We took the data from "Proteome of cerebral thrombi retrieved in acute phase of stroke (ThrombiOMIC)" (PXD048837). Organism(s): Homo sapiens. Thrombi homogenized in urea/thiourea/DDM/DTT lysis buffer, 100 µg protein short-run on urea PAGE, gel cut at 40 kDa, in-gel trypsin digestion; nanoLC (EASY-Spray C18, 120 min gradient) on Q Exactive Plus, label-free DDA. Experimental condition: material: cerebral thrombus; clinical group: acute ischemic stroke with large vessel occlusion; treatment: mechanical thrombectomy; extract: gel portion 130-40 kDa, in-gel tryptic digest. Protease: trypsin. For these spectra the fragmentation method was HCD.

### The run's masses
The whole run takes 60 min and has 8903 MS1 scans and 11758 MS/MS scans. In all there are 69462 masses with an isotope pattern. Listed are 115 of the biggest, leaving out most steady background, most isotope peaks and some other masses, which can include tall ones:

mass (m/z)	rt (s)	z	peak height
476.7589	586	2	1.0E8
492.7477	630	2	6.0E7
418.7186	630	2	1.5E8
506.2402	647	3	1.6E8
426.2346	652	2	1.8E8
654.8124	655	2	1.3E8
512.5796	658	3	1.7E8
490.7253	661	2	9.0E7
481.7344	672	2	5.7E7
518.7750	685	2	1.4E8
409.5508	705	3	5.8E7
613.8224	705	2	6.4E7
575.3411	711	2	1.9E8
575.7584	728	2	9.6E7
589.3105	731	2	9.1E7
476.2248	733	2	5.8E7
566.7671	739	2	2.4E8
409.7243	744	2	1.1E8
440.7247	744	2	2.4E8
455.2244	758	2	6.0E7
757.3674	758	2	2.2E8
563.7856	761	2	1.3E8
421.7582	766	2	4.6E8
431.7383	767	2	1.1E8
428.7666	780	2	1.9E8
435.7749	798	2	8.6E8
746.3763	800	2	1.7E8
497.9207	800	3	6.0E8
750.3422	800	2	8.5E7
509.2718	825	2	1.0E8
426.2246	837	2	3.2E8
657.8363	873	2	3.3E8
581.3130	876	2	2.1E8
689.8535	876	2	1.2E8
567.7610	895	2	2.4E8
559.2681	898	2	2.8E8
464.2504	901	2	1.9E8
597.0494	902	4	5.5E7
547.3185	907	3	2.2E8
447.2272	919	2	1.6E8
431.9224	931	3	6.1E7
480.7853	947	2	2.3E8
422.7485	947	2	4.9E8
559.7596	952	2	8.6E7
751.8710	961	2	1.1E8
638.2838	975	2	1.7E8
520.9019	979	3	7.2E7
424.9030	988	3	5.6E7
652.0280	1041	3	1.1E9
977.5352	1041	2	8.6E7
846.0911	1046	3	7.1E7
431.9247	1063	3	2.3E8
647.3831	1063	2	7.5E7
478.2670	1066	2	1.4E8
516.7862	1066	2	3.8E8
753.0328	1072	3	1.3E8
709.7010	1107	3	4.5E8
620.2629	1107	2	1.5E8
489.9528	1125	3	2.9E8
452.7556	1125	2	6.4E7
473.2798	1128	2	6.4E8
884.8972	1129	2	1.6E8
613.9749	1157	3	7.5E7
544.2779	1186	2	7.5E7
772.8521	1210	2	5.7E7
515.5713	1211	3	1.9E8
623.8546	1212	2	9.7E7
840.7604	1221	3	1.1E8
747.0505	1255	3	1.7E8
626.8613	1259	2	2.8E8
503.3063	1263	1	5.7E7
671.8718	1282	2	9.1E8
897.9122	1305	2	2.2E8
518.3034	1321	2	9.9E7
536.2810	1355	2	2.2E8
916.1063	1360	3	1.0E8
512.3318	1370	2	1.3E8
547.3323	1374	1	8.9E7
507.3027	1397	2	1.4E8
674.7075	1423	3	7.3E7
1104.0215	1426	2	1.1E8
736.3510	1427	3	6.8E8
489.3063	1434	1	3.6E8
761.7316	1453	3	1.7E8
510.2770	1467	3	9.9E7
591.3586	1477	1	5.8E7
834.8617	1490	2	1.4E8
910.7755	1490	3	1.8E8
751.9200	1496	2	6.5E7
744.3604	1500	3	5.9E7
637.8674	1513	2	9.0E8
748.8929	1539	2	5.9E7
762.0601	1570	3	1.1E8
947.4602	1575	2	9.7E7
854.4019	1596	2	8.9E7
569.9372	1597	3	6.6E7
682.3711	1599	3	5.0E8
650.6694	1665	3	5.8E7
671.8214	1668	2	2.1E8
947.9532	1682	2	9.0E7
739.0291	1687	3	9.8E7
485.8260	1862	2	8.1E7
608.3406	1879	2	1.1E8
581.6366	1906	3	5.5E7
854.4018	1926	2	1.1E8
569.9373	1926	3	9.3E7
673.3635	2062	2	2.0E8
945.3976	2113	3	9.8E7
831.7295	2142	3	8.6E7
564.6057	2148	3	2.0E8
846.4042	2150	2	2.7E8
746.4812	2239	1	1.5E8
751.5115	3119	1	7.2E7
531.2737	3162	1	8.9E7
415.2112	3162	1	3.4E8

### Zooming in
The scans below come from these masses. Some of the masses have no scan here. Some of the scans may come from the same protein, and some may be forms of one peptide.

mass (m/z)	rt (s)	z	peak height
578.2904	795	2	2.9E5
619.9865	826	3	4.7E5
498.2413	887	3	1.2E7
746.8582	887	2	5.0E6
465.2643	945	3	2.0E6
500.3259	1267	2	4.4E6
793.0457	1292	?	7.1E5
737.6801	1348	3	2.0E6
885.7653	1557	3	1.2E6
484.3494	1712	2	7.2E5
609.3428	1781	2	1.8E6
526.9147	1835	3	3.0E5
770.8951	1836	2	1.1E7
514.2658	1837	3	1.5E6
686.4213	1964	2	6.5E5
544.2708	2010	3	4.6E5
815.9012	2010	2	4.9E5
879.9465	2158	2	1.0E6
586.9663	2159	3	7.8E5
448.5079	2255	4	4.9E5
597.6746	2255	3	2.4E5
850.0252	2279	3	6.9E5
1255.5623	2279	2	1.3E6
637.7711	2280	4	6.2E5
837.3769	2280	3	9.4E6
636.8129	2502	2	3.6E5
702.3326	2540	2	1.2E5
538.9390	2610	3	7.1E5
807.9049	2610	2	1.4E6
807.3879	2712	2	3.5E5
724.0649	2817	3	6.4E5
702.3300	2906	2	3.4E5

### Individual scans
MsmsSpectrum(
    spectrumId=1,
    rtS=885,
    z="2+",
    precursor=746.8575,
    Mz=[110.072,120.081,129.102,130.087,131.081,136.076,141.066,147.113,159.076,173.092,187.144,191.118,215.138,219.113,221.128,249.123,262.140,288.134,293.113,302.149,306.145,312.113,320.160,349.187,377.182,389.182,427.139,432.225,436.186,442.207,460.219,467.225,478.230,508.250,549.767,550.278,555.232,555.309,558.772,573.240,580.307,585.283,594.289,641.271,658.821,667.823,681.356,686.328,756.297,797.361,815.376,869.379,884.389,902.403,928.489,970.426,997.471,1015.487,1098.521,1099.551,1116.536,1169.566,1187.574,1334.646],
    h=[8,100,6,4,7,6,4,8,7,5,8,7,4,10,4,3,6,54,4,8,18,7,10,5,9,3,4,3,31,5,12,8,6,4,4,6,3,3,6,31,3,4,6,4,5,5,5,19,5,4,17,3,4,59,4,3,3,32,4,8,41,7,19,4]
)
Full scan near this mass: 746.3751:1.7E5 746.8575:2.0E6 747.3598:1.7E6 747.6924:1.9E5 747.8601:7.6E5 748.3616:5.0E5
First choice: GTFATLSELHC[Propionamide]DK - high, 99%
Fragment ions: imm H at 110.072, imm F at 120.081, y1-H2O at 129.102, y1-NH3 at 130.087, a2 at 131.081, b2-H2O at 141.066, y1 at 147.113, b2 at 159.076, int AT at 173.092, int TL-CO at 187.144, int FA-CO at 191.118, int TL at 215.138, int FA at 219.113, int TF-CO at 221.128, int TF at 249.123, y2 at 262.140, b3-H2O at 288.134, int TFA-H2O at 302.149, b3 at 306.145, int HC[Propionamide] at 312.113, int TFA at 320.160, a4 at 349.187, b4 at 377.182, int HC[Propionamide]D at 427.139, y3 at 436.186, b5-H2O at 460.219, int SELH at 467.225, b5 at 478.230, y8^2 at 508.250, y9-H2O^2 at 549.767, y4-H2O at 555.232, y9^2 at 558.772, y4 at 573.240, y10-H2O^2 at 585.283, y10^2 at 594.289, y11-H2O^2 at 658.821, y11^2 at 667.823, y5 at 686.328, y6-H2O at 797.361, y6 at 815.376, y7-H2O at 884.389, y7 at 902.403, y8-H2O at 997.471, y8 at 1015.487, y9-H2O at 1098.521, y9 at 1116.536, y10-H2O at 1169.566, y10 at 1187.574, y11 at 1334.646

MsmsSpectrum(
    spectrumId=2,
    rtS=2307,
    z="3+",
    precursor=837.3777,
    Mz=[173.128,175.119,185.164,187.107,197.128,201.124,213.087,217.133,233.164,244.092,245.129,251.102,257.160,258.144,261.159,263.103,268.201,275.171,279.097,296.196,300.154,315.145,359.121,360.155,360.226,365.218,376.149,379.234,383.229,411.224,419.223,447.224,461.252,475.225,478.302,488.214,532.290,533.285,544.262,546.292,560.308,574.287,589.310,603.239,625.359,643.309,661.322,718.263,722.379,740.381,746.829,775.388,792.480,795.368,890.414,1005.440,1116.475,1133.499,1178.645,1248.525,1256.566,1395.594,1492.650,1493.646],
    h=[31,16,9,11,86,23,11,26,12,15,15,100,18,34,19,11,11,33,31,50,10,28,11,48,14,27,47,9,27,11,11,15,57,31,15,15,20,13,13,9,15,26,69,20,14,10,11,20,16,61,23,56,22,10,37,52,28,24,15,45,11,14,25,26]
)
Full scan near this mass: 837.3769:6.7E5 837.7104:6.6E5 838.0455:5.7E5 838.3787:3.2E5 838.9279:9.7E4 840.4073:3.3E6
First choice: DYPVVSIEDPFDQDDWGAWQK - high, 99%
Fragment ions: int SI-CO at 173.128, int VS at 187.107, int PV at 197.128, int SI at 201.124, int DP at 213.087, int PF-CO at 217.133, int DQ at 244.092, int PF at 245.129, a2 at 251.102, y2-H2O at 257.160, y2-NH3 at 258.144, int FD at 263.103, y2 at 275.171, b2 at 279.097, int PVV at 296.196, int WQ at 315.145, int DQD at 359.121, int DPF at 360.155, b3 at 376.149, int PVVS at 383.229, y3 at 461.252, int PFDQ at 488.214, y4 at 532.290, a5 at 546.292, b5 at 574.287, y5 at 589.310, int PFDQD at 603.239, int PVVSIE at 625.359, b6-H2O at 643.309, b6 at 661.322, int PFDQDD at 718.263, y12^2 at 746.829, y6 at 775.388, y7 at 890.414, y8 at 1005.440, y9-NH3 at 1116.475, y9 at 1133.499, y10 at 1248.525, y11 at 1395.594, y12 at 1492.650, y12+i at 1493.646

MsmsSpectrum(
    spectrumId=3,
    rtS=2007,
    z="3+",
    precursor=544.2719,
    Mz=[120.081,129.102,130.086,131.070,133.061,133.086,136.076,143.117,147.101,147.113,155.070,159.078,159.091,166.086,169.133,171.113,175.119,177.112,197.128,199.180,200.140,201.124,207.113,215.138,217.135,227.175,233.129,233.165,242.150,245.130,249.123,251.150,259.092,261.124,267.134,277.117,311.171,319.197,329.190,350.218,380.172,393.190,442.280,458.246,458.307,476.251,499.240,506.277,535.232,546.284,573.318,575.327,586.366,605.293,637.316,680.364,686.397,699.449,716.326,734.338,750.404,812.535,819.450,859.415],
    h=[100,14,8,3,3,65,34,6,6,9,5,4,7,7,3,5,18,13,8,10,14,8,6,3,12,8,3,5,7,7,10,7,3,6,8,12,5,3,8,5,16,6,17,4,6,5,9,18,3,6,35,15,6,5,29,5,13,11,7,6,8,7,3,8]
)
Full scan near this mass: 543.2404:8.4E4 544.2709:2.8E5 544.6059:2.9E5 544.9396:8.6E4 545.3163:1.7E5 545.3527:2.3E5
First choice: QLSFEEFIMLM[Oxidation]AR - high, 99%
Fragment ions: imm F at 120.081, y1 at 175.119, b2 at 242.150, y4-NH3^2 at 245.130, b3-H2O at 311.171, y3 at 393.190, y4-CH4SO at 442.280, b4-H2O at 458.246, b4 at 476.251, y4 at 506.277, y5-CH4SO at 573.318, b5 at 605.293, y5 at 637.316, b6-H2O at 716.326, b6 at 734.338, y6 at 750.404

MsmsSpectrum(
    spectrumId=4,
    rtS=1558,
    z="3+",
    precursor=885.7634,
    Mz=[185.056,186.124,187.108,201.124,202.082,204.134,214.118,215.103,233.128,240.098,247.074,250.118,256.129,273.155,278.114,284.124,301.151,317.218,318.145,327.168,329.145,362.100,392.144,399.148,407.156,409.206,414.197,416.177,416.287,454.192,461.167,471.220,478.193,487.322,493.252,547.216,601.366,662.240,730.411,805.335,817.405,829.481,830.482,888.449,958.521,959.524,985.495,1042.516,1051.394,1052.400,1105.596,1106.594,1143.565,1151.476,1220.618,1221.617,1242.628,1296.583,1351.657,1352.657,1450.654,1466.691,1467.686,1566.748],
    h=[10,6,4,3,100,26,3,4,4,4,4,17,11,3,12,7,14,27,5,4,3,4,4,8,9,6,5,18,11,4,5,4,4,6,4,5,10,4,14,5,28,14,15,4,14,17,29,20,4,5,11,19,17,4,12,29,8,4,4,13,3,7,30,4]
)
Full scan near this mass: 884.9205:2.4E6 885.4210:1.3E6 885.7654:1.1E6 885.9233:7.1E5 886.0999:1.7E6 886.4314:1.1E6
First choice: NYEASVDSLTFSVVTGPAPSQEAGTK - fairly high, 90%
Fragment ions: a2 at 250.118, int TGP at 256.129, b2 at 278.114, int TGPA at 327.168, int QEA at 329.145, b3 at 407.156, y8^2 at 409.206, int SQEA at 416.177, b4-NH3 at 461.167, b4 at 478.193, y10^2 at 493.252, b5-H2O at 547.216, y8 at 817.405, y9 at 888.449, y10 at 985.495, y11 at 1042.516, y12 at 1143.565, y13 at 1242.628, b12-H2O at 1296.583

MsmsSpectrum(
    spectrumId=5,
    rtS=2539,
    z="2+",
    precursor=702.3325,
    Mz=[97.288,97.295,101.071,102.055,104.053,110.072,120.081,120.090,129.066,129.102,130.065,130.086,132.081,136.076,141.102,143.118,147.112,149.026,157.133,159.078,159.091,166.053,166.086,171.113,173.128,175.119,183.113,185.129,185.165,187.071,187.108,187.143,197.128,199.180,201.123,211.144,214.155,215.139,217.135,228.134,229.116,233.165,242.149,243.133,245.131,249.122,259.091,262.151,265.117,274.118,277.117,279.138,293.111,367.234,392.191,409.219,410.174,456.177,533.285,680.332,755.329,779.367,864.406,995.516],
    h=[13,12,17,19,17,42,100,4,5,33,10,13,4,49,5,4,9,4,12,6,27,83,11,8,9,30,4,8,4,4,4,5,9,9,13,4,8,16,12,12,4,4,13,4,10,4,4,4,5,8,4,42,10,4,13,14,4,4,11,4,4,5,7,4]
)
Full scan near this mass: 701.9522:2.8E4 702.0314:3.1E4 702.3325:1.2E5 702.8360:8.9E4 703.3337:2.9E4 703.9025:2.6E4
First choice: none found

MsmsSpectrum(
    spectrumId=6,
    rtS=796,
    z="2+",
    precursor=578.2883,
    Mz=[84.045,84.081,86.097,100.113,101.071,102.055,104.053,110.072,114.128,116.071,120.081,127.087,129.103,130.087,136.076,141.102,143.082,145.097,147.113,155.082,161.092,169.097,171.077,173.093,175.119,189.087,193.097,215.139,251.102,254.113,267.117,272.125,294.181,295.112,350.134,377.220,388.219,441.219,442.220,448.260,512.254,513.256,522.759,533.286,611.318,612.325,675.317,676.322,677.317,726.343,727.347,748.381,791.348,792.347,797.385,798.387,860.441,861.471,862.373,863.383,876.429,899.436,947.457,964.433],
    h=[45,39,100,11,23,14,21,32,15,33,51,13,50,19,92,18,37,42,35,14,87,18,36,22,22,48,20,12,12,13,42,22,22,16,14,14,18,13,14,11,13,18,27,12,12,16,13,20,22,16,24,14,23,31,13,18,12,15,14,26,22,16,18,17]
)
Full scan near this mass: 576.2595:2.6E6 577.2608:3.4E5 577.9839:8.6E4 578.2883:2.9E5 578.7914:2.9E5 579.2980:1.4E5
First choice: MYLTGVQTDK - low, 50%
Fragment ions: imm Q-NH3 at 84.045, imm K-NH3 at 84.081, imm L/I at 86.097, imm Q at 101.071, imm M at 104.053, y1-H2O at 129.103, y1-NH3 at 130.087, imm Y at 136.076, y1 at 147.113, a2 at 267.117, b2 at 295.112, y7 at 748.381, y8 at 861.471, b8-H2O at 876.429

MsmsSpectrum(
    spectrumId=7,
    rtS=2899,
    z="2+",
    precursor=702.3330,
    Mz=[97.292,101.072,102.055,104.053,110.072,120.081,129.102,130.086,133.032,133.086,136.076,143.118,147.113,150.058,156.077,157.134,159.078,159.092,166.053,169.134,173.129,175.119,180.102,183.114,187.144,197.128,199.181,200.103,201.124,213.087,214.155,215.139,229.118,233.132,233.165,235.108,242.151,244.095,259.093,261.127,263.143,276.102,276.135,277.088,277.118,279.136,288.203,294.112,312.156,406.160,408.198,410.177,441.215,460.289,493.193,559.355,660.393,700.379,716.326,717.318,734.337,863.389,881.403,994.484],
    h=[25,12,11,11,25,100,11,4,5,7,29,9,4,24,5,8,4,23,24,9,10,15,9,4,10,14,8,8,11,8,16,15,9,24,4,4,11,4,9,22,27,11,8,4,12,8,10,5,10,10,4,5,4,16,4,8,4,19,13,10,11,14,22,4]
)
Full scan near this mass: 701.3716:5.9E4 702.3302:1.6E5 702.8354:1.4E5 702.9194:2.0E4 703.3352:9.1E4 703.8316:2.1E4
Against scan 3, the neutral mass is about 227.14 Da lighter. The peaks in common include scan 3's b2 and b6. Shifted by that mass: scan 3's y5 to 410.177 (y3 here).
First choice: QLSFEEFIM[Oxidation]LM - medium, 70% or QLSFEEFIMLM[Oxidation] - very low, 25%
Positional isomers that this scan does not fully resolve.
Fragment ions (top candidate): a1 at 101.072, imm E at 102.055, imm M at 104.053, imm F at 120.081, y1 at 150.058, a2 at 214.155, b2 at 242.151, y2 at 263.143, b3-NH3 at 312.156, int FEE at 406.160, int FIM[Oxidation] at 408.198, y3 at 410.177, int SFEE at 493.193, b6-H2O at 716.326, b6-NH3 at 717.318, b6 at 734.337, b7-H2O at 863.389, b7 at 881.403, b8 at 994.484

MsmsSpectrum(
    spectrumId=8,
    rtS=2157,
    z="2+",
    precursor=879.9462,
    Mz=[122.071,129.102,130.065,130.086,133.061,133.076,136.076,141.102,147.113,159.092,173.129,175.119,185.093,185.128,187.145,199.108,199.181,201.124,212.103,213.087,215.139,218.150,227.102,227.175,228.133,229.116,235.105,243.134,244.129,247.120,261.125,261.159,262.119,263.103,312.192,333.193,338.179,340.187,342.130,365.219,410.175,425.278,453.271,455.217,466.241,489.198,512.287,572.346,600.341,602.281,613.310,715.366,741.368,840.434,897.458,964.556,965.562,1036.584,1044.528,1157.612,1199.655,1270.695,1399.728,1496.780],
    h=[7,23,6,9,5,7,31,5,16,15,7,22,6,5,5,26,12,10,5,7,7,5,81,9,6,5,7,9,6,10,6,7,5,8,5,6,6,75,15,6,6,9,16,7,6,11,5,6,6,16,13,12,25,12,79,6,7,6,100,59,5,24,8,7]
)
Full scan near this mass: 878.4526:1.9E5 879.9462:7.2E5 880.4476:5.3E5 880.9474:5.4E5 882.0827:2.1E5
First choice: FDPELLFGVQFQYR - high, 99%
Fragment ions: imm Y at 136.076, y1 at 175.119, int DP-CO at 185.093, int PE-CO at 199.108, int LL-CO at 199.181, int DP at 213.087, int EL-CO at 215.139, int PE at 227.102, int LL at 227.175, int VQ at 228.133, a2 at 235.105, int EL at 243.134, int LF at 261.159, b2 at 263.103, y2 at 338.179, int PEL at 340.187, int DPE at 342.130, int PELL at 453.271, y3 at 466.241, b4 at 489.198, int PELLF at 600.341, b5 at 602.281, y4 at 613.310, b6 at 715.366, y5 at 741.368, y6 at 840.434, y7 at 897.458, y8 at 1044.528, y9 at 1157.612, y10 at 1270.695, y11 at 1399.728, y12 at 1496.780

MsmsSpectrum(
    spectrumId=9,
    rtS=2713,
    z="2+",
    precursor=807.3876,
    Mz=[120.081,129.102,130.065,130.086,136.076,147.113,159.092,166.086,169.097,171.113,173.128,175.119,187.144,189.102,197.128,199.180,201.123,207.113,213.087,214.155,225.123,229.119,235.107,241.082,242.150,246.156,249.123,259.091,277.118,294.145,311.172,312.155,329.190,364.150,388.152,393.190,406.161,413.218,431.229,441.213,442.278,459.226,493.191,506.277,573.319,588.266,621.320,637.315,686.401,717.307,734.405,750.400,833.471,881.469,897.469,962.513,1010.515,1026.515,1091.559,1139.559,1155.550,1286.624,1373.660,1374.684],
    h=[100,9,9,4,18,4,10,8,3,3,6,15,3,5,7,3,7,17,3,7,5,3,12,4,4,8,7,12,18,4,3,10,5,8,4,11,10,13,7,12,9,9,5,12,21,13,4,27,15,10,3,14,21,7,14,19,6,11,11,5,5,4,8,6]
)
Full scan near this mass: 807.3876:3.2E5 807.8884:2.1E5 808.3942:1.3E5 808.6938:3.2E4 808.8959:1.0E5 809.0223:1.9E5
Compared with scan 3, the neutral mass is about 17.03 Da lighter. The peaks in common include that scan's y1, y3, y4, y5 and y6. Shifted by that mass: that scan's b2 to 225.123, b4 to 459.226, b5 to 588.266, b6 to 717.307.
First choice: [Gln->pyro-Glu]-QLSFEEFIMLM[Oxidation]AR - high, 99%
Fragment ions: imm F at 120.081, int LS-CO at 173.128, y1 at 175.119, a2 at 197.128, int LS at 201.123, b2-H2O at 207.113, b2 at 225.123, int SF at 235.107, int EE-H2O at 241.082, y2 at 246.156, int FE-CO at 249.123, int EE at 259.091, int FE at 277.118, b3-H2O at 294.145, b3 at 312.155, int SFE at 364.150, int FEE-H2O at 388.152, y3 at 393.190, int FEE at 406.161, a4 at 431.229, b4-H2O at 441.213, y4-CH4SO at 442.278, b4 at 459.226, int SFEE at 493.191, y4 at 506.277, y5-CH4SO at 573.319, b5 at 588.266, y5 at 637.315, y6-CH4SO at 686.401, b6 at 717.307, y6 at 750.400, y7-CH4SO at 833.471, y7 at 897.469, y8-CH4SO at 962.513, y8 at 1026.515, y9-CH4SO at 1091.559, y9 at 1155.550

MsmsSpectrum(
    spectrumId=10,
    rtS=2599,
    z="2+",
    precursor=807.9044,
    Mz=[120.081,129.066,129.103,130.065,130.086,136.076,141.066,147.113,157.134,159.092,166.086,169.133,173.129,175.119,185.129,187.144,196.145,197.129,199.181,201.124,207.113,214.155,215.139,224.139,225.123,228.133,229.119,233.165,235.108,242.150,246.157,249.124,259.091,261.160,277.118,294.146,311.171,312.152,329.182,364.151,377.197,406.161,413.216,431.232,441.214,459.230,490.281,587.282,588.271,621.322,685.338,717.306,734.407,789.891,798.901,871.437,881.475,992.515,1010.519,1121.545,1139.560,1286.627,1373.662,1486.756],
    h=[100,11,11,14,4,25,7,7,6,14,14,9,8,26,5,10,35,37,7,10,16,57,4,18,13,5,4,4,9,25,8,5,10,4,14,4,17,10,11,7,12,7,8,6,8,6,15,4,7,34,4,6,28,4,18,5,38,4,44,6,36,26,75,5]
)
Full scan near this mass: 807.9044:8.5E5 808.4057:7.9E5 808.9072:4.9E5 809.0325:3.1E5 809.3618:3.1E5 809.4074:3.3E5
Against scan 3, this peptide measures about 16.00 Da lighter. Shared peaks include that scan's b2 and y1. Shifted by that mass: that scan's y3 to 377.197, y4 to 490.281, y5 to 621.322, y6 to 734.407.
First choice: QLSFEEFIMLMAR - high, 99%
Fragment ions: imm F at 120.081, int LS-CO at 173.129, y1 at 175.119, int LS at 201.124, int SF-CO at 207.113, a2 at 214.155, b2-H2O at 224.139, b2-NH3 at 225.123, int FI-CO at 233.165, int SF at 235.108, b2 at 242.150, y2 at 246.157, int FE-CO at 249.124, int EE at 259.091, int FI at 261.160, int FE at 277.118, b3-H2O at 311.171, b3-NH3 at 312.152, b3 at 329.182, int SFE at 364.151, y3 at 377.197, int FEE at 406.161, y4 at 490.281, b5-H2O at 587.282, b5-NH3 at 588.271, y5 at 621.322, b6-NH3 at 717.306, y6 at 734.407, parent-H2O^2 at 798.901, y7 at 881.475, y8-H2O at 992.515, y8 at 1010.519, y9-H2O at 1121.545, y9 at 1139.560, y10 at 1286.627, y11 at 1373.662, y12 at 1486.756

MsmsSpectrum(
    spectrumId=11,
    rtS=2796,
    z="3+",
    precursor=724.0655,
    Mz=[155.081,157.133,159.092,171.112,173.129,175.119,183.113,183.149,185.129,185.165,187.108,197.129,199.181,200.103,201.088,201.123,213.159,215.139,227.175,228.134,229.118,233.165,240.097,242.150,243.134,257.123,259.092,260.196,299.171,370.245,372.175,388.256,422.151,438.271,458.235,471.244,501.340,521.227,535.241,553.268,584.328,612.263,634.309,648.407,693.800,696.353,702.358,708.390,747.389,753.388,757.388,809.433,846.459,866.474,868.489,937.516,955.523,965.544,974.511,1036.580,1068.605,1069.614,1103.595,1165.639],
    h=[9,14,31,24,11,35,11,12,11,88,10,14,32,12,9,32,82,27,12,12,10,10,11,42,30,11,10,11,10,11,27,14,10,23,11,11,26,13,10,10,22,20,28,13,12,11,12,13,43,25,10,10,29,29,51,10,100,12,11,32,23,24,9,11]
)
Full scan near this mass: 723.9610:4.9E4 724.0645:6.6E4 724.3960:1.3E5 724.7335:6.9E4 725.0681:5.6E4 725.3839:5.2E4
First choice: IVIEEYVQQLSGYFLQLK - high, 99%
Fragment ions: a2 at 185.165, b2 at 213.159, y2 at 260.196, y3-H2O at 370.245, int IEE at 372.175, y3 at 388.256, int EEY at 422.151, int VIEE at 471.244, y4 at 501.340, int IEEY at 535.241, b5 at 584.328, y5 at 648.407, b6 at 747.389, b7 at 846.459, y7 at 868.489, y8-H2O at 937.516, y8 at 955.523, b8 at 974.511, y9 at 1068.605, y9+i at 1069.614

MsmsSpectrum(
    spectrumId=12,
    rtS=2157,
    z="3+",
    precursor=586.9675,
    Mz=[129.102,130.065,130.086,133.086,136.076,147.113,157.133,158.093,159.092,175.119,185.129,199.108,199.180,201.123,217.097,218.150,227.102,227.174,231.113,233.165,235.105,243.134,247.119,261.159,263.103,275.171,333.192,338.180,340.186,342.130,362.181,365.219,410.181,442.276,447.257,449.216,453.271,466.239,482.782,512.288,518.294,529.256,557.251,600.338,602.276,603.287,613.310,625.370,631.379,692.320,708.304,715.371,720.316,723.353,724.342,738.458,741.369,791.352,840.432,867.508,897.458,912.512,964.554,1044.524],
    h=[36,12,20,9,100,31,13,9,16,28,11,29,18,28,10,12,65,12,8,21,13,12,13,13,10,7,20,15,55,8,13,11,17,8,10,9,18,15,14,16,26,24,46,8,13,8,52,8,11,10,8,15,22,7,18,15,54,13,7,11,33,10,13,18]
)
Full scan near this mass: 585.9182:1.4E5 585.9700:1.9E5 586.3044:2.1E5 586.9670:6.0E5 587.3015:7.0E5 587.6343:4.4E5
Same neutral mass as scan 8, in a different charge state and at about the same time. Shared peaks include that scan's y1, y2, y3, y4, y5, y6, y7 and y8.
First choice: FDPELLFGVQFQYR - high, 99%
Fragment ions: imm Y at 136.076, y1-NH3 at 158.093, y1 at 175.119, a2 at 235.105, b2 at 263.103, y2 at 338.180, int PEL at 340.186, int DPE at 342.130, y3-NH3 at 449.216, int PELL at 453.271, y3 at 466.239, int PELLF at 600.338, b5 at 602.276, y4 at 613.310, b6 at 715.371, y5-NH3 at 724.342, y5 at 741.369, y6 at 840.432, y7 at 897.458, y8 at 1044.524

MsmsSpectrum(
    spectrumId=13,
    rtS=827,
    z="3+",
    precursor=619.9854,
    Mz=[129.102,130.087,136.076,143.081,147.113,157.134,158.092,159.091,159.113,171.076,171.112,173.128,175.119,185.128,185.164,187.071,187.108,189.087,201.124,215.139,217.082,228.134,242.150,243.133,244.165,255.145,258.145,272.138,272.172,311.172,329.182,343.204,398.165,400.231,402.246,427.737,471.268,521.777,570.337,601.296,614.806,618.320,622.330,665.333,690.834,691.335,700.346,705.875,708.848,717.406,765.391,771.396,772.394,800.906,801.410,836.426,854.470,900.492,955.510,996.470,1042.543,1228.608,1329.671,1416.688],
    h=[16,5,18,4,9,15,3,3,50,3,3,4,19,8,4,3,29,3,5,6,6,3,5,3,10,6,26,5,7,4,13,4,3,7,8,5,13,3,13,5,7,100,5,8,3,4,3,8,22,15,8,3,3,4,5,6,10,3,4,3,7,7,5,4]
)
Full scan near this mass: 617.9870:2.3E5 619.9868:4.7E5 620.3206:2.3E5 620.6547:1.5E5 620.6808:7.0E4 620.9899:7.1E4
First choice: SVAAISTGESTHFVAGAPR - high, 99%
Fragment ions: int AA at 143.081, int AI-CO at 157.134, y1-NH3 at 158.092, a2 at 159.113, int ST-H2O at 171.076, int VA at 171.112, int IS-CO at 173.128, y1 at 175.119, int AI at 185.128, int GE at 187.071, b2 at 187.108, int ST at 189.087, int IS at 201.124, int ES at 217.082, int VAG at 228.134, int VAA at 242.150, y2-NH3 at 255.145, b3 at 258.145, y2 at 272.172, b4-H2O at 311.172, b4 at 329.182, y4 at 400.231, y8^2 at 427.737, y5 at 471.268, y10^2 at 521.777, y6 at 570.337, y12^2 at 614.806, y13^2 at 665.333, y14^2 at 708.848, y7 at 717.406, y15^2 at 765.391, y16^2 at 800.906, y16^2+i at 801.410, y17^2 at 836.426, y8 at 854.470, y9 at 955.510, y10 at 1042.543, y12 at 1228.608, y14 at 1416.688

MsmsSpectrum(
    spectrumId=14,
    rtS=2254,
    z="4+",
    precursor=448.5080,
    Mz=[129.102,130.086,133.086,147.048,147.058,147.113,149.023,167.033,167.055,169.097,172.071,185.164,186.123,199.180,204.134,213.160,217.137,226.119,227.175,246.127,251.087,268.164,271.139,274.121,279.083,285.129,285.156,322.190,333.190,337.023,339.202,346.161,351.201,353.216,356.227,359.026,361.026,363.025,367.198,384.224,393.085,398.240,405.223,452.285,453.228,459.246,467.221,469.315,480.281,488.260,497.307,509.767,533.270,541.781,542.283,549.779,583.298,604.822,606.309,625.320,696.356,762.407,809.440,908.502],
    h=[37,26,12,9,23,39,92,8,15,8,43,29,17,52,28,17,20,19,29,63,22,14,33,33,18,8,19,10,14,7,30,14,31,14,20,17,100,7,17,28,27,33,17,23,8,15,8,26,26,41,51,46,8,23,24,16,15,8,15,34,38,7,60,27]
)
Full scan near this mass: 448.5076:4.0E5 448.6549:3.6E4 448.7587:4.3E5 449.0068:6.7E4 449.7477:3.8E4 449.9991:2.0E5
First choice: LLGNVLVC[Propionamide]VLAHHFGK - high, 99%
Fragment ions: y1-H2O at 129.102, y1-NH3 at 130.086, y1 at 147.113, y2-H2O at 186.123, a2 at 199.180, y2 at 204.134, b2 at 227.175, int GNV at 271.139, int LGN at 285.156, y3-H2O at 333.190, int AHH at 346.161, y3 at 351.201, int LGNV at 384.224, b4 at 398.240, y7^2 at 405.223, int LAHH at 459.246, a5 at 469.315, b5-NH3 at 480.281, y4 at 488.260, b5 at 497.307, y9-NH3^2 at 533.270, y9^2 at 541.781, y9^2+i at 542.283, y5 at 625.320, y6 at 696.356, y7 at 809.440, y8 at 908.502

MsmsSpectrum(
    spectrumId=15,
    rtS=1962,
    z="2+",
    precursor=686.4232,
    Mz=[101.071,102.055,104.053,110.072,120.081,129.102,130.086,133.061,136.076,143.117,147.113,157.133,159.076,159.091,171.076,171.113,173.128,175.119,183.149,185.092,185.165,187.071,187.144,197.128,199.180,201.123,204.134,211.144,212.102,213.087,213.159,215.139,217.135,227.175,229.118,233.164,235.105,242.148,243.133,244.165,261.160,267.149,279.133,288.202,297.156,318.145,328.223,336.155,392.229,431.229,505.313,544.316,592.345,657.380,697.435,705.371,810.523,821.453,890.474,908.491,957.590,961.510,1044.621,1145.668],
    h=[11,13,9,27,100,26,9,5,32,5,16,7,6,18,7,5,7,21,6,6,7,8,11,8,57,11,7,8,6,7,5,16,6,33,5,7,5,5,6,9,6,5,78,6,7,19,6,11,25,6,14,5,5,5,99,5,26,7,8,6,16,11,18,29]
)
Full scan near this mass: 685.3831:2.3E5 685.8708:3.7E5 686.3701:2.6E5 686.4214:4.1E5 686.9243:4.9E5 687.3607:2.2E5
First choice: LLTSFLPAQLLR - high, 99%
Fragment ions: imm Q at 101.071, imm F at 120.081, y1 at 175.119, int LP-CO at 183.149, int LT-CO at 187.144, int LT-H2O at 197.128, a2 at 199.180, int LP at 211.144, int LT at 215.139, b2 at 227.175, int FL-CO at 233.164, int SF at 235.105, int QL at 242.148, int FL at 261.160, y2 at 288.202, int PAQ at 297.156, int TSF-H2O at 318.145, b3 at 328.223, int TSF at 336.155, b5-H2O at 544.316, y6 at 697.435, y7 at 810.523, y8 at 957.590, y9 at 1044.621, y10 at 1145.668

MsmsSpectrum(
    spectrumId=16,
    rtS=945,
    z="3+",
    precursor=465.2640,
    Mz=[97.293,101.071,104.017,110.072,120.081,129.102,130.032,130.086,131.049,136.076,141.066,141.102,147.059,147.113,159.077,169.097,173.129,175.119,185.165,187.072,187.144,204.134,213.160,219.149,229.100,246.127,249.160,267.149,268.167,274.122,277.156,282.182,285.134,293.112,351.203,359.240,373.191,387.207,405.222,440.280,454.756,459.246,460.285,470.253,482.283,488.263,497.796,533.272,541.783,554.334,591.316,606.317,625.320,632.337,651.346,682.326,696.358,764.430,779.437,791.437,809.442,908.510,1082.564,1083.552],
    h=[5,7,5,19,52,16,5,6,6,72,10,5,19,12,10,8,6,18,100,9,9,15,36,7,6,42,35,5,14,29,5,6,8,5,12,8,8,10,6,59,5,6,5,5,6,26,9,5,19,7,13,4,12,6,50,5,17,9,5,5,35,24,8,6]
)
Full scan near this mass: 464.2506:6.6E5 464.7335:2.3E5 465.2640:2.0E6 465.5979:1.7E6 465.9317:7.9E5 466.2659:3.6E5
Compared with scan 14, the neutral mass is about 397.23 Da lighter. Recurring here: that scan's y3, y4, y5, y6, y7, y7^2, y8 and y9^2.
First choice: VLVC[Propionamide]VLAHHFGK - high, 99%
Fragment ions: imm H at 110.072, imm F at 120.081, y1-H2O at 129.102, y1-NH3 at 130.086, y1 at 147.113, a2 at 185.165, y2 at 204.134, b2 at 213.160, int VC[Propionamide]-CO at 246.127, int VC[Propionamide] at 274.122, int HF at 285.134, y3 at 351.203, int VC[Propionamide]V at 373.191, int LVC[Propionamide] at 387.207, y7^2 at 405.222, y8^2 at 454.756, int LAHH at 459.246, y4-H2O at 470.253, y4 at 488.263, y9-NH3^2 at 533.272, y9^2 at 541.783, y10^2 at 591.316, y5 at 625.320, y6 at 696.358, y7 at 809.442, y8 at 908.510, y9 at 1082.564

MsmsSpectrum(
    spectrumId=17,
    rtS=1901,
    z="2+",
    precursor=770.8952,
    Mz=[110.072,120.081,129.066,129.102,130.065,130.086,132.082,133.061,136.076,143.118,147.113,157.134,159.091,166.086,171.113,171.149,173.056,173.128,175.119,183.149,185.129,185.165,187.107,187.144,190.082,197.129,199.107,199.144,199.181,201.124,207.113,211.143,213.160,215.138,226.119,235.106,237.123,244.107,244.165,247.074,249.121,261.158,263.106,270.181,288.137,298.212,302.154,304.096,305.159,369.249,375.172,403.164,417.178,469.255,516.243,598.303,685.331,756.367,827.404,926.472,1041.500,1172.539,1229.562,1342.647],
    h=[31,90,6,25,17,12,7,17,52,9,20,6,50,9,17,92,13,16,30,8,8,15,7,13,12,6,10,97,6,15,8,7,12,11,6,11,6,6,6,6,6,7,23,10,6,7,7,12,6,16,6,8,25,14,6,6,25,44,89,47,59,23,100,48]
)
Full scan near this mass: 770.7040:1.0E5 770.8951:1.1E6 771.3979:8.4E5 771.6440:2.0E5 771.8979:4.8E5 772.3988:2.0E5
First choice: VVIGMDVAASEFFR - high, 99%
Fragment ions: imm F at 120.081, int IG-CO at 143.118, int IG at 171.113, a2 at 171.149, y1 at 175.119, int VI-CO at 185.165, b2 at 199.144, int VI at 213.160, int MD at 247.074, int VIG at 270.181, int IGM at 302.154, int GMD at 304.096, y2-NH3 at 305.159, b4 at 369.249, int GMDV at 403.164, int IGMD at 417.178, y3 at 469.255, y4 at 598.303, y5 at 685.331, y6 at 756.367, y7 at 827.404, y8 at 926.472, y9 at 1041.500, y10 at 1172.539, y11 at 1229.562, y12 at 1342.647

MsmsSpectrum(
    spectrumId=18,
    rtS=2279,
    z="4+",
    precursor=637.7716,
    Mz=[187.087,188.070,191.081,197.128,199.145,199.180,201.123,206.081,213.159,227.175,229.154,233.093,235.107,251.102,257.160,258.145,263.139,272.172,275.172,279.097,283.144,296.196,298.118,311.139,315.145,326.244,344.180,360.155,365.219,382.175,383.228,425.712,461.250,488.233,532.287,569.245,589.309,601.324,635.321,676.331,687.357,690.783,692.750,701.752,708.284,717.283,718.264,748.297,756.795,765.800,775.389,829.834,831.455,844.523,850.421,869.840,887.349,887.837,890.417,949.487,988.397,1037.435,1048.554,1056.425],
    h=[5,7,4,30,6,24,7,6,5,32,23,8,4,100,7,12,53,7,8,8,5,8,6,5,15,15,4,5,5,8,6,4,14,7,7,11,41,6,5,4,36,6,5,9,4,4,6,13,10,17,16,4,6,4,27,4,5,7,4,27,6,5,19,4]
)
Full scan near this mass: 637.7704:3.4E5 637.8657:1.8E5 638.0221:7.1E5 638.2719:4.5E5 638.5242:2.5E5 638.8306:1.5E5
Against scan 2, the neutral mass is about 37.95 Da heavier. The peaks in common include that scan's b2, y2, y3, y4, y5, y6 and y7. Moved by the same mass, divided by the ion's charge: that scan's y12^2 to 765.800.
First choice: DYPVVSIEDPFDQDDWGAWQK plus a calcium ion in place of two protons (+37.947 Da), site not determined - fairly high, 90%
Fragment ions: a2 at 251.102, y2-H2O at 257.160, y2-NH3 at 258.145, y2 at 275.172, b2 at 279.097, int PVV at 296.196, int WGA at 315.145, int DPF at 360.155, int PVVS at 383.228, y3 at 461.250, y4 at 532.287, y5 at 589.309, y11^2 at 717.283, y12-H2O^2 at 756.795, y12^2 at 765.800, y6 at 775.389, y14^2 at 887.837, y7 at 890.417, y17^2 at 1037.435

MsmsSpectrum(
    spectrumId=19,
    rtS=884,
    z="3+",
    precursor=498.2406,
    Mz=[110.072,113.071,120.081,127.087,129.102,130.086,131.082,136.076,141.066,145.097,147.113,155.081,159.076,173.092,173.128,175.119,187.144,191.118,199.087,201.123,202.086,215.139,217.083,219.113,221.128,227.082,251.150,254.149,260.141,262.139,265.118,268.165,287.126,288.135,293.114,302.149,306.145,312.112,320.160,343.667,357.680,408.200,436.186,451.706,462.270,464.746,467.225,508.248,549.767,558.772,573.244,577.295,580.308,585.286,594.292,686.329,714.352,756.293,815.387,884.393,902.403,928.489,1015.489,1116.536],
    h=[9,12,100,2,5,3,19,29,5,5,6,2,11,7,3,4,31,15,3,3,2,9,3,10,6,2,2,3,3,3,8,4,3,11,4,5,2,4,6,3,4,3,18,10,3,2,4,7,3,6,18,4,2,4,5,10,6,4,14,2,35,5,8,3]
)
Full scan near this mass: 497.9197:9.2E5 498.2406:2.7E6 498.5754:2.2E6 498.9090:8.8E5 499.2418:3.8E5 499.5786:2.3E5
Same neutral mass as scan 1, at another charge and at about the same time. Shared peaks include scan 1's y4, y5, y7, y8, y8^2, y9, y9^2 and y10^2.
First choice: GTFATLSELHC[Propionamide]DK - high, 99%
Fragment ions: imm H at 110.072, imm F at 120.081, y1-H2O at 129.102, y1-NH3 at 130.086, a2 at 131.082, b2-H2O at 141.066, int AT-CO at 145.097, y1 at 147.113, int AT-H2O at 155.081, b2 at 159.076, int AT at 173.092, int LS-CO at 173.128, int TL-CO at 187.144, int FA-CO at 191.118, int LS at 201.123, int TL at 215.139, int SE at 217.083, int FA at 219.113, int LH at 251.150, y2 at 262.139, y4^2 at 287.126, b3-H2O at 288.135, int TFA-H2O at 302.149, b3 at 306.145, int HC[Propionamide] at 312.112, int TFA at 320.160, y5^2 at 343.667, y3 at 436.186, y7^2 at 451.706, int SELH at 467.225, y8^2 at 508.248, y9-H2O^2 at 549.767, y9^2 at 558.772, y4 at 573.244, y10-H2O^2 at 585.286, y10^2 at 594.292, y5 at 686.329, y7-H2O at 884.393, y7 at 902.403, y8 at 1015.489, y9 at 1116.536
Probable co-eluting peptide: YEASILTHDSSIR [z=3] - y1 at 175.119, b2 at 293.114, y4 at 462.270, y5 at 577.295, y6 at 714.352, y8 at 928.489

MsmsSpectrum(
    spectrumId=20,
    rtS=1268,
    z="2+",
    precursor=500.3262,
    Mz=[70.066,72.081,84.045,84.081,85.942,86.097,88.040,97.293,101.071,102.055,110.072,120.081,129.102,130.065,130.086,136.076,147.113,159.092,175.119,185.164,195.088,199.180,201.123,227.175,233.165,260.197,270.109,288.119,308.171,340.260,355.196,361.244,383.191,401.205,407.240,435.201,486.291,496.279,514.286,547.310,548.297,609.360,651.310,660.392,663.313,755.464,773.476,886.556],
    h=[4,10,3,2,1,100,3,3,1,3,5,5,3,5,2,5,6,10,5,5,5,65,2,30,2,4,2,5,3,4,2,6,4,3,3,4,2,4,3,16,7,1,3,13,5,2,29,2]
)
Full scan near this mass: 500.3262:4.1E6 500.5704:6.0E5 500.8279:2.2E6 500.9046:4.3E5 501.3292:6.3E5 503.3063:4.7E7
First choice: LILIGETIK - high, 99%
Fragment ions: imm E-H2O at 84.045, imm K-NH3 at 84.081, imm L/I at 86.097, imm E at 102.055, y1-H2O at 129.102, y1-NH3 at 130.086, y1 at 147.113, a2 at 199.180, b2 at 227.175, y2 at 260.197, int GET-H2O at 270.109, int GET at 288.119, b3 at 340.260, y3 at 361.244, int IGET at 401.205, y5 at 547.310, y6 at 660.392, y7-H2O at 755.464, y7 at 773.476, y8 at 886.556
Probable co-eluting peptide: HGIVEDWDLMER [z=3] - y1 at 175.119, b2 at 195.088, b3 at 308.171, b4 at 407.240, y3 at 435.201, b6 at 651.310, y5 at 663.313

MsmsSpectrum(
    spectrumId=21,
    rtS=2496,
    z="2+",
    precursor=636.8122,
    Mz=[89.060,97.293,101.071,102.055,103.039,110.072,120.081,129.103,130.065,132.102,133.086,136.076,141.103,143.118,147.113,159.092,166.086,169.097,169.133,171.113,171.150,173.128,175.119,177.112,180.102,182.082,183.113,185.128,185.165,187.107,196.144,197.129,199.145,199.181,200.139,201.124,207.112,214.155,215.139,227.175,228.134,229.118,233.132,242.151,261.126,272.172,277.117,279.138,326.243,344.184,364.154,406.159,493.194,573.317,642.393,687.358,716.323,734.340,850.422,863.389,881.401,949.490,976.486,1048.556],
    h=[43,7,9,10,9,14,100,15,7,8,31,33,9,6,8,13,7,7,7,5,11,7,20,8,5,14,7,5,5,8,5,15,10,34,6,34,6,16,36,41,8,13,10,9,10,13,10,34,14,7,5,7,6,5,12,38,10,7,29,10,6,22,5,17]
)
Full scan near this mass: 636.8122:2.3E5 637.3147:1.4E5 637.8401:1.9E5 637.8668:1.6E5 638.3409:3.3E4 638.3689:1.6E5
Relative to scan 3, this peptide measures about 358.18 Da lighter. The peaks in common include scan 3's b2 and b6. Shifted by that mass: scan 3's y5 to 279.138 (y2 here).
First choice: QLSFEEFIM[Oxidation]L - medium, 75%
Fragment ions: a1 at 101.071, imm E at 102.055, imm F at 120.081, y1 at 132.102, a2 at 214.155, y2-CH4SO at 215.139, b2 at 242.151, y2-H2O at 261.126, y2 at 279.138, int SFE at 364.154, int FEE at 406.159, int SFEE at 493.194, b6-H2O at 716.323, b6 at 734.340, b7-H2O at 863.389, b7 at 881.401, b8-H2O at 976.486

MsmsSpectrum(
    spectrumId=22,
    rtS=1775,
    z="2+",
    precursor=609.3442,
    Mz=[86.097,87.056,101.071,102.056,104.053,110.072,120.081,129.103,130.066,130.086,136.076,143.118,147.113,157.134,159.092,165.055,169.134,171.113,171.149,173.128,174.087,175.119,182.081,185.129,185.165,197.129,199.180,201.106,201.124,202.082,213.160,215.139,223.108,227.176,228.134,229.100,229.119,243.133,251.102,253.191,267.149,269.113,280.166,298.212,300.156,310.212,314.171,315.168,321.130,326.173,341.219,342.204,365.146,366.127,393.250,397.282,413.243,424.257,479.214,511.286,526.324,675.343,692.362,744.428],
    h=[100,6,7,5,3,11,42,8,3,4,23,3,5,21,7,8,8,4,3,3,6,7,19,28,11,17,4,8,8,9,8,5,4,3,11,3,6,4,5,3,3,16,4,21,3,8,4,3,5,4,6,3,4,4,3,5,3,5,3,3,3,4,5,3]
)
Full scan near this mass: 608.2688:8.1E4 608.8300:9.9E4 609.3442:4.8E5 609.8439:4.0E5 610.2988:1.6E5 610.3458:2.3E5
First choice: ALLVEPVINSY - high, 99%
Fragment ions: imm L/I at 86.097, imm N at 87.056, imm E at 102.056, imm Y at 136.076, a2 at 157.134, int PV-CO at 169.134, int NS-CO at 174.087, y1 at 182.081, b2 at 185.129, int LV-CO at 185.165, int PV at 197.129, int LL-CO at 199.180, int VE-CO at 201.124, int NS at 202.082, int LV at 213.160, int LL at 227.176, int IN at 228.134, int VE at 229.119, y2-H2O at 251.102, y2 at 269.113, b3 at 298.212, int PVI at 310.212, int INS at 315.168, int VEP at 326.173, int LVE at 342.204, y3-H2O at 365.146, y3-NH3 at 366.127, b4 at 397.282, int PVIN at 424.257, y4-NH3 at 479.214, int PVINS at 511.286, b5 at 526.324, y6 at 692.362

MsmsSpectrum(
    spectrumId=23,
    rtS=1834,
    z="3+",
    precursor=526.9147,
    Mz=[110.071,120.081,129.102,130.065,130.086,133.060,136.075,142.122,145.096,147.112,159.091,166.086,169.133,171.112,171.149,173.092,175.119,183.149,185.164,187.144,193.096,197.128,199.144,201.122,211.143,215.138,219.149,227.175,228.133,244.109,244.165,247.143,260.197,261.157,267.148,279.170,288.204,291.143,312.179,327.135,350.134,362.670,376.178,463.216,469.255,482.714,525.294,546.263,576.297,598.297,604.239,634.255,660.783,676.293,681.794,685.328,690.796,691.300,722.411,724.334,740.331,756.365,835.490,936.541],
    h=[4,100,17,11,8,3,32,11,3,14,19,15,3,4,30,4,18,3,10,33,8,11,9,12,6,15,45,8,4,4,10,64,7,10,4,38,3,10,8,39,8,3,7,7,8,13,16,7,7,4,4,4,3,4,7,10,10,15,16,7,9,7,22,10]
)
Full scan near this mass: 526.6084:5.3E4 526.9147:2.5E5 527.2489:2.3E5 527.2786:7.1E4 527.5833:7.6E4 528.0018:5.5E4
Against scan 17, this peptide measures about 37.95 Da heavier. The peaks in common include scan 17's b2, y1, y3, y4, y5 and y6.
First choice: VVIGMDVAASEFFR and a calcium ion in place of two protons (+37.947 Da), position not fixed by the fragments - medium, 75%
Fragment ions: imm F at 120.081, a2 at 171.149, y1 at 175.119, b2 at 199.144, y3 at 469.255, y4 at 598.297, y11^2 at 634.255, y12-H2O^2 at 681.794, y5 at 685.328, y12^2 at 690.796, y12^2+i at 691.300, y13^2 at 740.331, y6 at 756.365

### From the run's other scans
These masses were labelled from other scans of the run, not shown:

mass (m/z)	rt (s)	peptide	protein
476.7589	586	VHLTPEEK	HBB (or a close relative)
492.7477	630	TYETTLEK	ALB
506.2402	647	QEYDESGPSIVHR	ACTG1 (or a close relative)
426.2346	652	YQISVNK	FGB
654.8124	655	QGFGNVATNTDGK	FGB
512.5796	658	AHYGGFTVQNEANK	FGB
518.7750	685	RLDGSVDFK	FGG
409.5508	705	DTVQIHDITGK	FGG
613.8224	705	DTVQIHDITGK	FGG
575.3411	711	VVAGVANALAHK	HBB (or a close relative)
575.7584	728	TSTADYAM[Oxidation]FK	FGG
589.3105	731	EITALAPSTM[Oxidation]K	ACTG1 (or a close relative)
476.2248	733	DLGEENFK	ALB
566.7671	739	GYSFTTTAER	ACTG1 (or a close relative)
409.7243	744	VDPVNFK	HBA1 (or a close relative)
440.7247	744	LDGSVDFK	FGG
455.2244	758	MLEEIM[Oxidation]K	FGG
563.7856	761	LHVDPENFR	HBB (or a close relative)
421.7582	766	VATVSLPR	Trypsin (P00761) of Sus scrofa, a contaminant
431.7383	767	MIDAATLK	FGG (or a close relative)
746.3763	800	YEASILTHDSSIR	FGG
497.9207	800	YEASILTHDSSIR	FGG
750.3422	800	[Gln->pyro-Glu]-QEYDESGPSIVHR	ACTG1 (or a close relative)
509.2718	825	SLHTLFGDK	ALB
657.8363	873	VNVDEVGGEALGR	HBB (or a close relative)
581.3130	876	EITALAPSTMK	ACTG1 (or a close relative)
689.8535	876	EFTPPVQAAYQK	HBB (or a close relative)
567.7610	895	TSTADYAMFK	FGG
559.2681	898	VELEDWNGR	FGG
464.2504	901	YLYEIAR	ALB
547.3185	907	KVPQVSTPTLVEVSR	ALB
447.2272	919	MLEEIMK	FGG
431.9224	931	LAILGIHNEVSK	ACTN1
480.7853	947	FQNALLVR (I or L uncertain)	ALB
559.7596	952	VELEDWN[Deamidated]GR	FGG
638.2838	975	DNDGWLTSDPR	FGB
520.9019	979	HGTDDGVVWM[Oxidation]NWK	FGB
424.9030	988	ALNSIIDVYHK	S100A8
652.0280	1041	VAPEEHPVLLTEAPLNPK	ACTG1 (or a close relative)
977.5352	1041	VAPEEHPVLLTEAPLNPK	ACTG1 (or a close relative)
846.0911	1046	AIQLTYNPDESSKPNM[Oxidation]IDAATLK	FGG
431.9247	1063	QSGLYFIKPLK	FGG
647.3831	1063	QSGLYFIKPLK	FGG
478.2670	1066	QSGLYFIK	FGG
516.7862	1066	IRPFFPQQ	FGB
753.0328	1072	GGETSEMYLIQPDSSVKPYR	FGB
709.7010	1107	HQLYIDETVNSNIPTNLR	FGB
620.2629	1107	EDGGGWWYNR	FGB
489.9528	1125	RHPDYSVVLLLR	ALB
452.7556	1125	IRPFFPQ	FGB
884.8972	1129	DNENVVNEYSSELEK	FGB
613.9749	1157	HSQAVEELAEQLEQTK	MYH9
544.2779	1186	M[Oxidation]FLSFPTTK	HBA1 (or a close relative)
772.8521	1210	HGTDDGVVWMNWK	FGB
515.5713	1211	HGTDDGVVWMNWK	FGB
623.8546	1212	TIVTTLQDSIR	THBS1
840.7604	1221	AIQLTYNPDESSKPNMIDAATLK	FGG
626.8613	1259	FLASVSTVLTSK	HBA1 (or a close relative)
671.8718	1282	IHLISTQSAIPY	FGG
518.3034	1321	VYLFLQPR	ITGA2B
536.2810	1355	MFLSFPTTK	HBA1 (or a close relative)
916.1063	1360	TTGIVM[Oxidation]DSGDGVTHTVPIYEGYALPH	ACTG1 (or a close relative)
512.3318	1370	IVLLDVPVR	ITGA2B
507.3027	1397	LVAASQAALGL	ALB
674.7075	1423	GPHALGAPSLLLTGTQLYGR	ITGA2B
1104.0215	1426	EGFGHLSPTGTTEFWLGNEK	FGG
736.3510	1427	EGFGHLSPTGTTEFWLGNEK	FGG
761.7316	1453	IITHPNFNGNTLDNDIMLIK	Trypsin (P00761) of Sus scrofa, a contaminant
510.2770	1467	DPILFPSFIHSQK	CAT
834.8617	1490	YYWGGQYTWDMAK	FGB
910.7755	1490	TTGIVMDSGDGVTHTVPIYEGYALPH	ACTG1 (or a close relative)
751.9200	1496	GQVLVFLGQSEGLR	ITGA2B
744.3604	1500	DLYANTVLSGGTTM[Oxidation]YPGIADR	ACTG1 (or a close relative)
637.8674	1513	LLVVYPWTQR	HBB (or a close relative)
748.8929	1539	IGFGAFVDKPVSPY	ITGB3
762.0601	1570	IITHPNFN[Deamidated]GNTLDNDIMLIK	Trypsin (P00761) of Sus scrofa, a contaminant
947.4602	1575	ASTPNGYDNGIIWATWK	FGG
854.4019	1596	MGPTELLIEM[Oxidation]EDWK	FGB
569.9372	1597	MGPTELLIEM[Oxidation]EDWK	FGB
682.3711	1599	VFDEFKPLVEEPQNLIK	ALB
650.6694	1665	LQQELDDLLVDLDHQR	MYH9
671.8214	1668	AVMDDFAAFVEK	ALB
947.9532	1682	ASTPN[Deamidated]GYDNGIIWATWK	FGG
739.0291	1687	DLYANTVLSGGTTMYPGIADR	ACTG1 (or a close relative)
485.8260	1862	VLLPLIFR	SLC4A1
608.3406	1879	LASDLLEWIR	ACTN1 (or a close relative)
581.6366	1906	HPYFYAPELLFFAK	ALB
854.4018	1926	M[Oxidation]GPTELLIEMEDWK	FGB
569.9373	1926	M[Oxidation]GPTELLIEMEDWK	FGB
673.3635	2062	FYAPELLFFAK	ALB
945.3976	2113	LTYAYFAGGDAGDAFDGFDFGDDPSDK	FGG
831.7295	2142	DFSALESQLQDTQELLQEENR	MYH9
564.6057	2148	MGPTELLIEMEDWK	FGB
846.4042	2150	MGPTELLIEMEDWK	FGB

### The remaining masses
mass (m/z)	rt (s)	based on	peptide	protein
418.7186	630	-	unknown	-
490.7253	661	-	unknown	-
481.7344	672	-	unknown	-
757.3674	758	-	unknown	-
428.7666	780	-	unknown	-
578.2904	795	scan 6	MYLTGVQTDK (only a guess)	ITGA2, if the peptide is right
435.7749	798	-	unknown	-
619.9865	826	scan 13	SVAAISTGESTHFVAGAPR	ITGA2
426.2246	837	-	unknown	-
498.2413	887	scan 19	GTFATLSELHC[Propionamide]DK	HBB (or a close relative)
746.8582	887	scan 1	GTFATLSELHC[Propionamide]DK	HBB (or a close relative)
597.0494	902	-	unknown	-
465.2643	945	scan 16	VLVC[Propionamide]VLAHHFGK	HBB (or a close relative)
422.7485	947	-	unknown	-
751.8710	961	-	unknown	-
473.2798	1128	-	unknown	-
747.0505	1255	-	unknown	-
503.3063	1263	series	probably a PEG-type polymer or detergent, in a series with steps of C2H4O	-
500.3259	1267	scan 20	LILIGETIK	PTGS1 (or a close relative)
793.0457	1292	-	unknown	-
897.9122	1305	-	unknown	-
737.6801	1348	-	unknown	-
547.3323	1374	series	probably a PEG-type polymer or detergent, in a series with steps of C2H4O	-
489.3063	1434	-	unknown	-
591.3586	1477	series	probably a PEG-type polymer or detergent, in a series with steps of C2H4O	-
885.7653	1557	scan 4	NYEASVDSLTFSVVTGPAPSQEAGTK	TGM2
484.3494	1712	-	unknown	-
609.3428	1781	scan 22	ALLVEPVINSY	TGM2
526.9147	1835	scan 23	VVIGMDVAASEFFR with a calcium ion in place of two protons (+37.947 Da) (unlocalised) (uncertain)	ENO1, if the peptide is right
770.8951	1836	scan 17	VVIGMDVAASEFFR	ENO1
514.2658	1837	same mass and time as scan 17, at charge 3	VVIGMDVAASEFFR	ENO1
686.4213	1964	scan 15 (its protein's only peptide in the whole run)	LLTSFLPAQLLR	SLC3A2 (rests on one peptide)
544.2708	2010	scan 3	QLSFEEFIMLM[Oxidation]AR	S100A9
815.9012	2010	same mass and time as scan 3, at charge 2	QLSFEEFIMLM[Oxidation]AR	S100A9
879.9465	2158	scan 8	FDPELLFGVQFQYR	PTGS1
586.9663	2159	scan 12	FDPELLFGVQFQYR	PTGS1
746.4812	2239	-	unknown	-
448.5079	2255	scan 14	LLGNVLVC[Propionamide]VLAHHFGK	HBB (or a close relative)
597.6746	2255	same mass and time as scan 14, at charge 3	LLGNVLVC[Propionamide]VLAHHFGK	HBB (or a close relative)
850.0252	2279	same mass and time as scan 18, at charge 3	DYPVVSIEDPFDQDDWGAWQK and a calcium ion in place of two protons (+37.947 Da), position not fixed by the fragments	ENO1
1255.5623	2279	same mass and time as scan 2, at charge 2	DYPVVSIEDPFDQDDWGAWQK	ENO1
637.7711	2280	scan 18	DYPVVSIEDPFDQDDWGAWQK plus a calcium ion in place of two protons (+37.947 Da), site not determined	ENO1
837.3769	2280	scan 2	DYPVVSIEDPFDQDDWGAWQK	ENO1
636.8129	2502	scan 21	QLSFEEFIM[Oxidation]L (uncertain)	S100A9, if the peptide is right
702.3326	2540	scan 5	unknown	-
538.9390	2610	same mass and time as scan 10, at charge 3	QLSFEEFIMLMAR	S100A9
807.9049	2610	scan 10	QLSFEEFIMLMAR	S100A9
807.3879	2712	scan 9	[Gln->pyro-Glu]-QLSFEEFIMLM[Oxidation]AR	S100A9
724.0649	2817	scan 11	IVIEEYVQQLSGYFLQLK	PTGS1
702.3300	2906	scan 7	QLSFEEFIM[Oxidation]LM (site uncertain)	S100A9
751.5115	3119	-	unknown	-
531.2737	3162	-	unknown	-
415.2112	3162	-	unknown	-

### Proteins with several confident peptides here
- Scans 1, 14, 16 and 19: 3 peptides of Hemoglobin subunit beta (HBB, P68871). These scans cover residues 84-96 and 106-121 of its 147 residues.
- Scans 2, 17 and 18: 2 peptides of Alpha-enolase (ENO1, P06733). These scans cover residues 240-253 and 286-306 of its 434 residues. Scan 23 may belong here too.
- Scans 3, 7, 9 and 10: 2 peptides of Protein S100-A9 (S100A9, P06702). These scans cover residues 73-85 of its 114 residues. Scan 21 may belong here too.
- Scans 4 and 22: 2 peptides of Protein-glutamine gamma-glutamyltransferase 2 (TGM2, P21980). These scans cover residues 49-74 and 565-575 of its 687 residues.
- Scans 8, 11, 12 and 20: 3 peptides of Prostaglandin G/H synthase 1 (PTGS1, P23219). These scans cover residues 333-373 of its 599 residues. 1 of the peptides could also come from a close relative.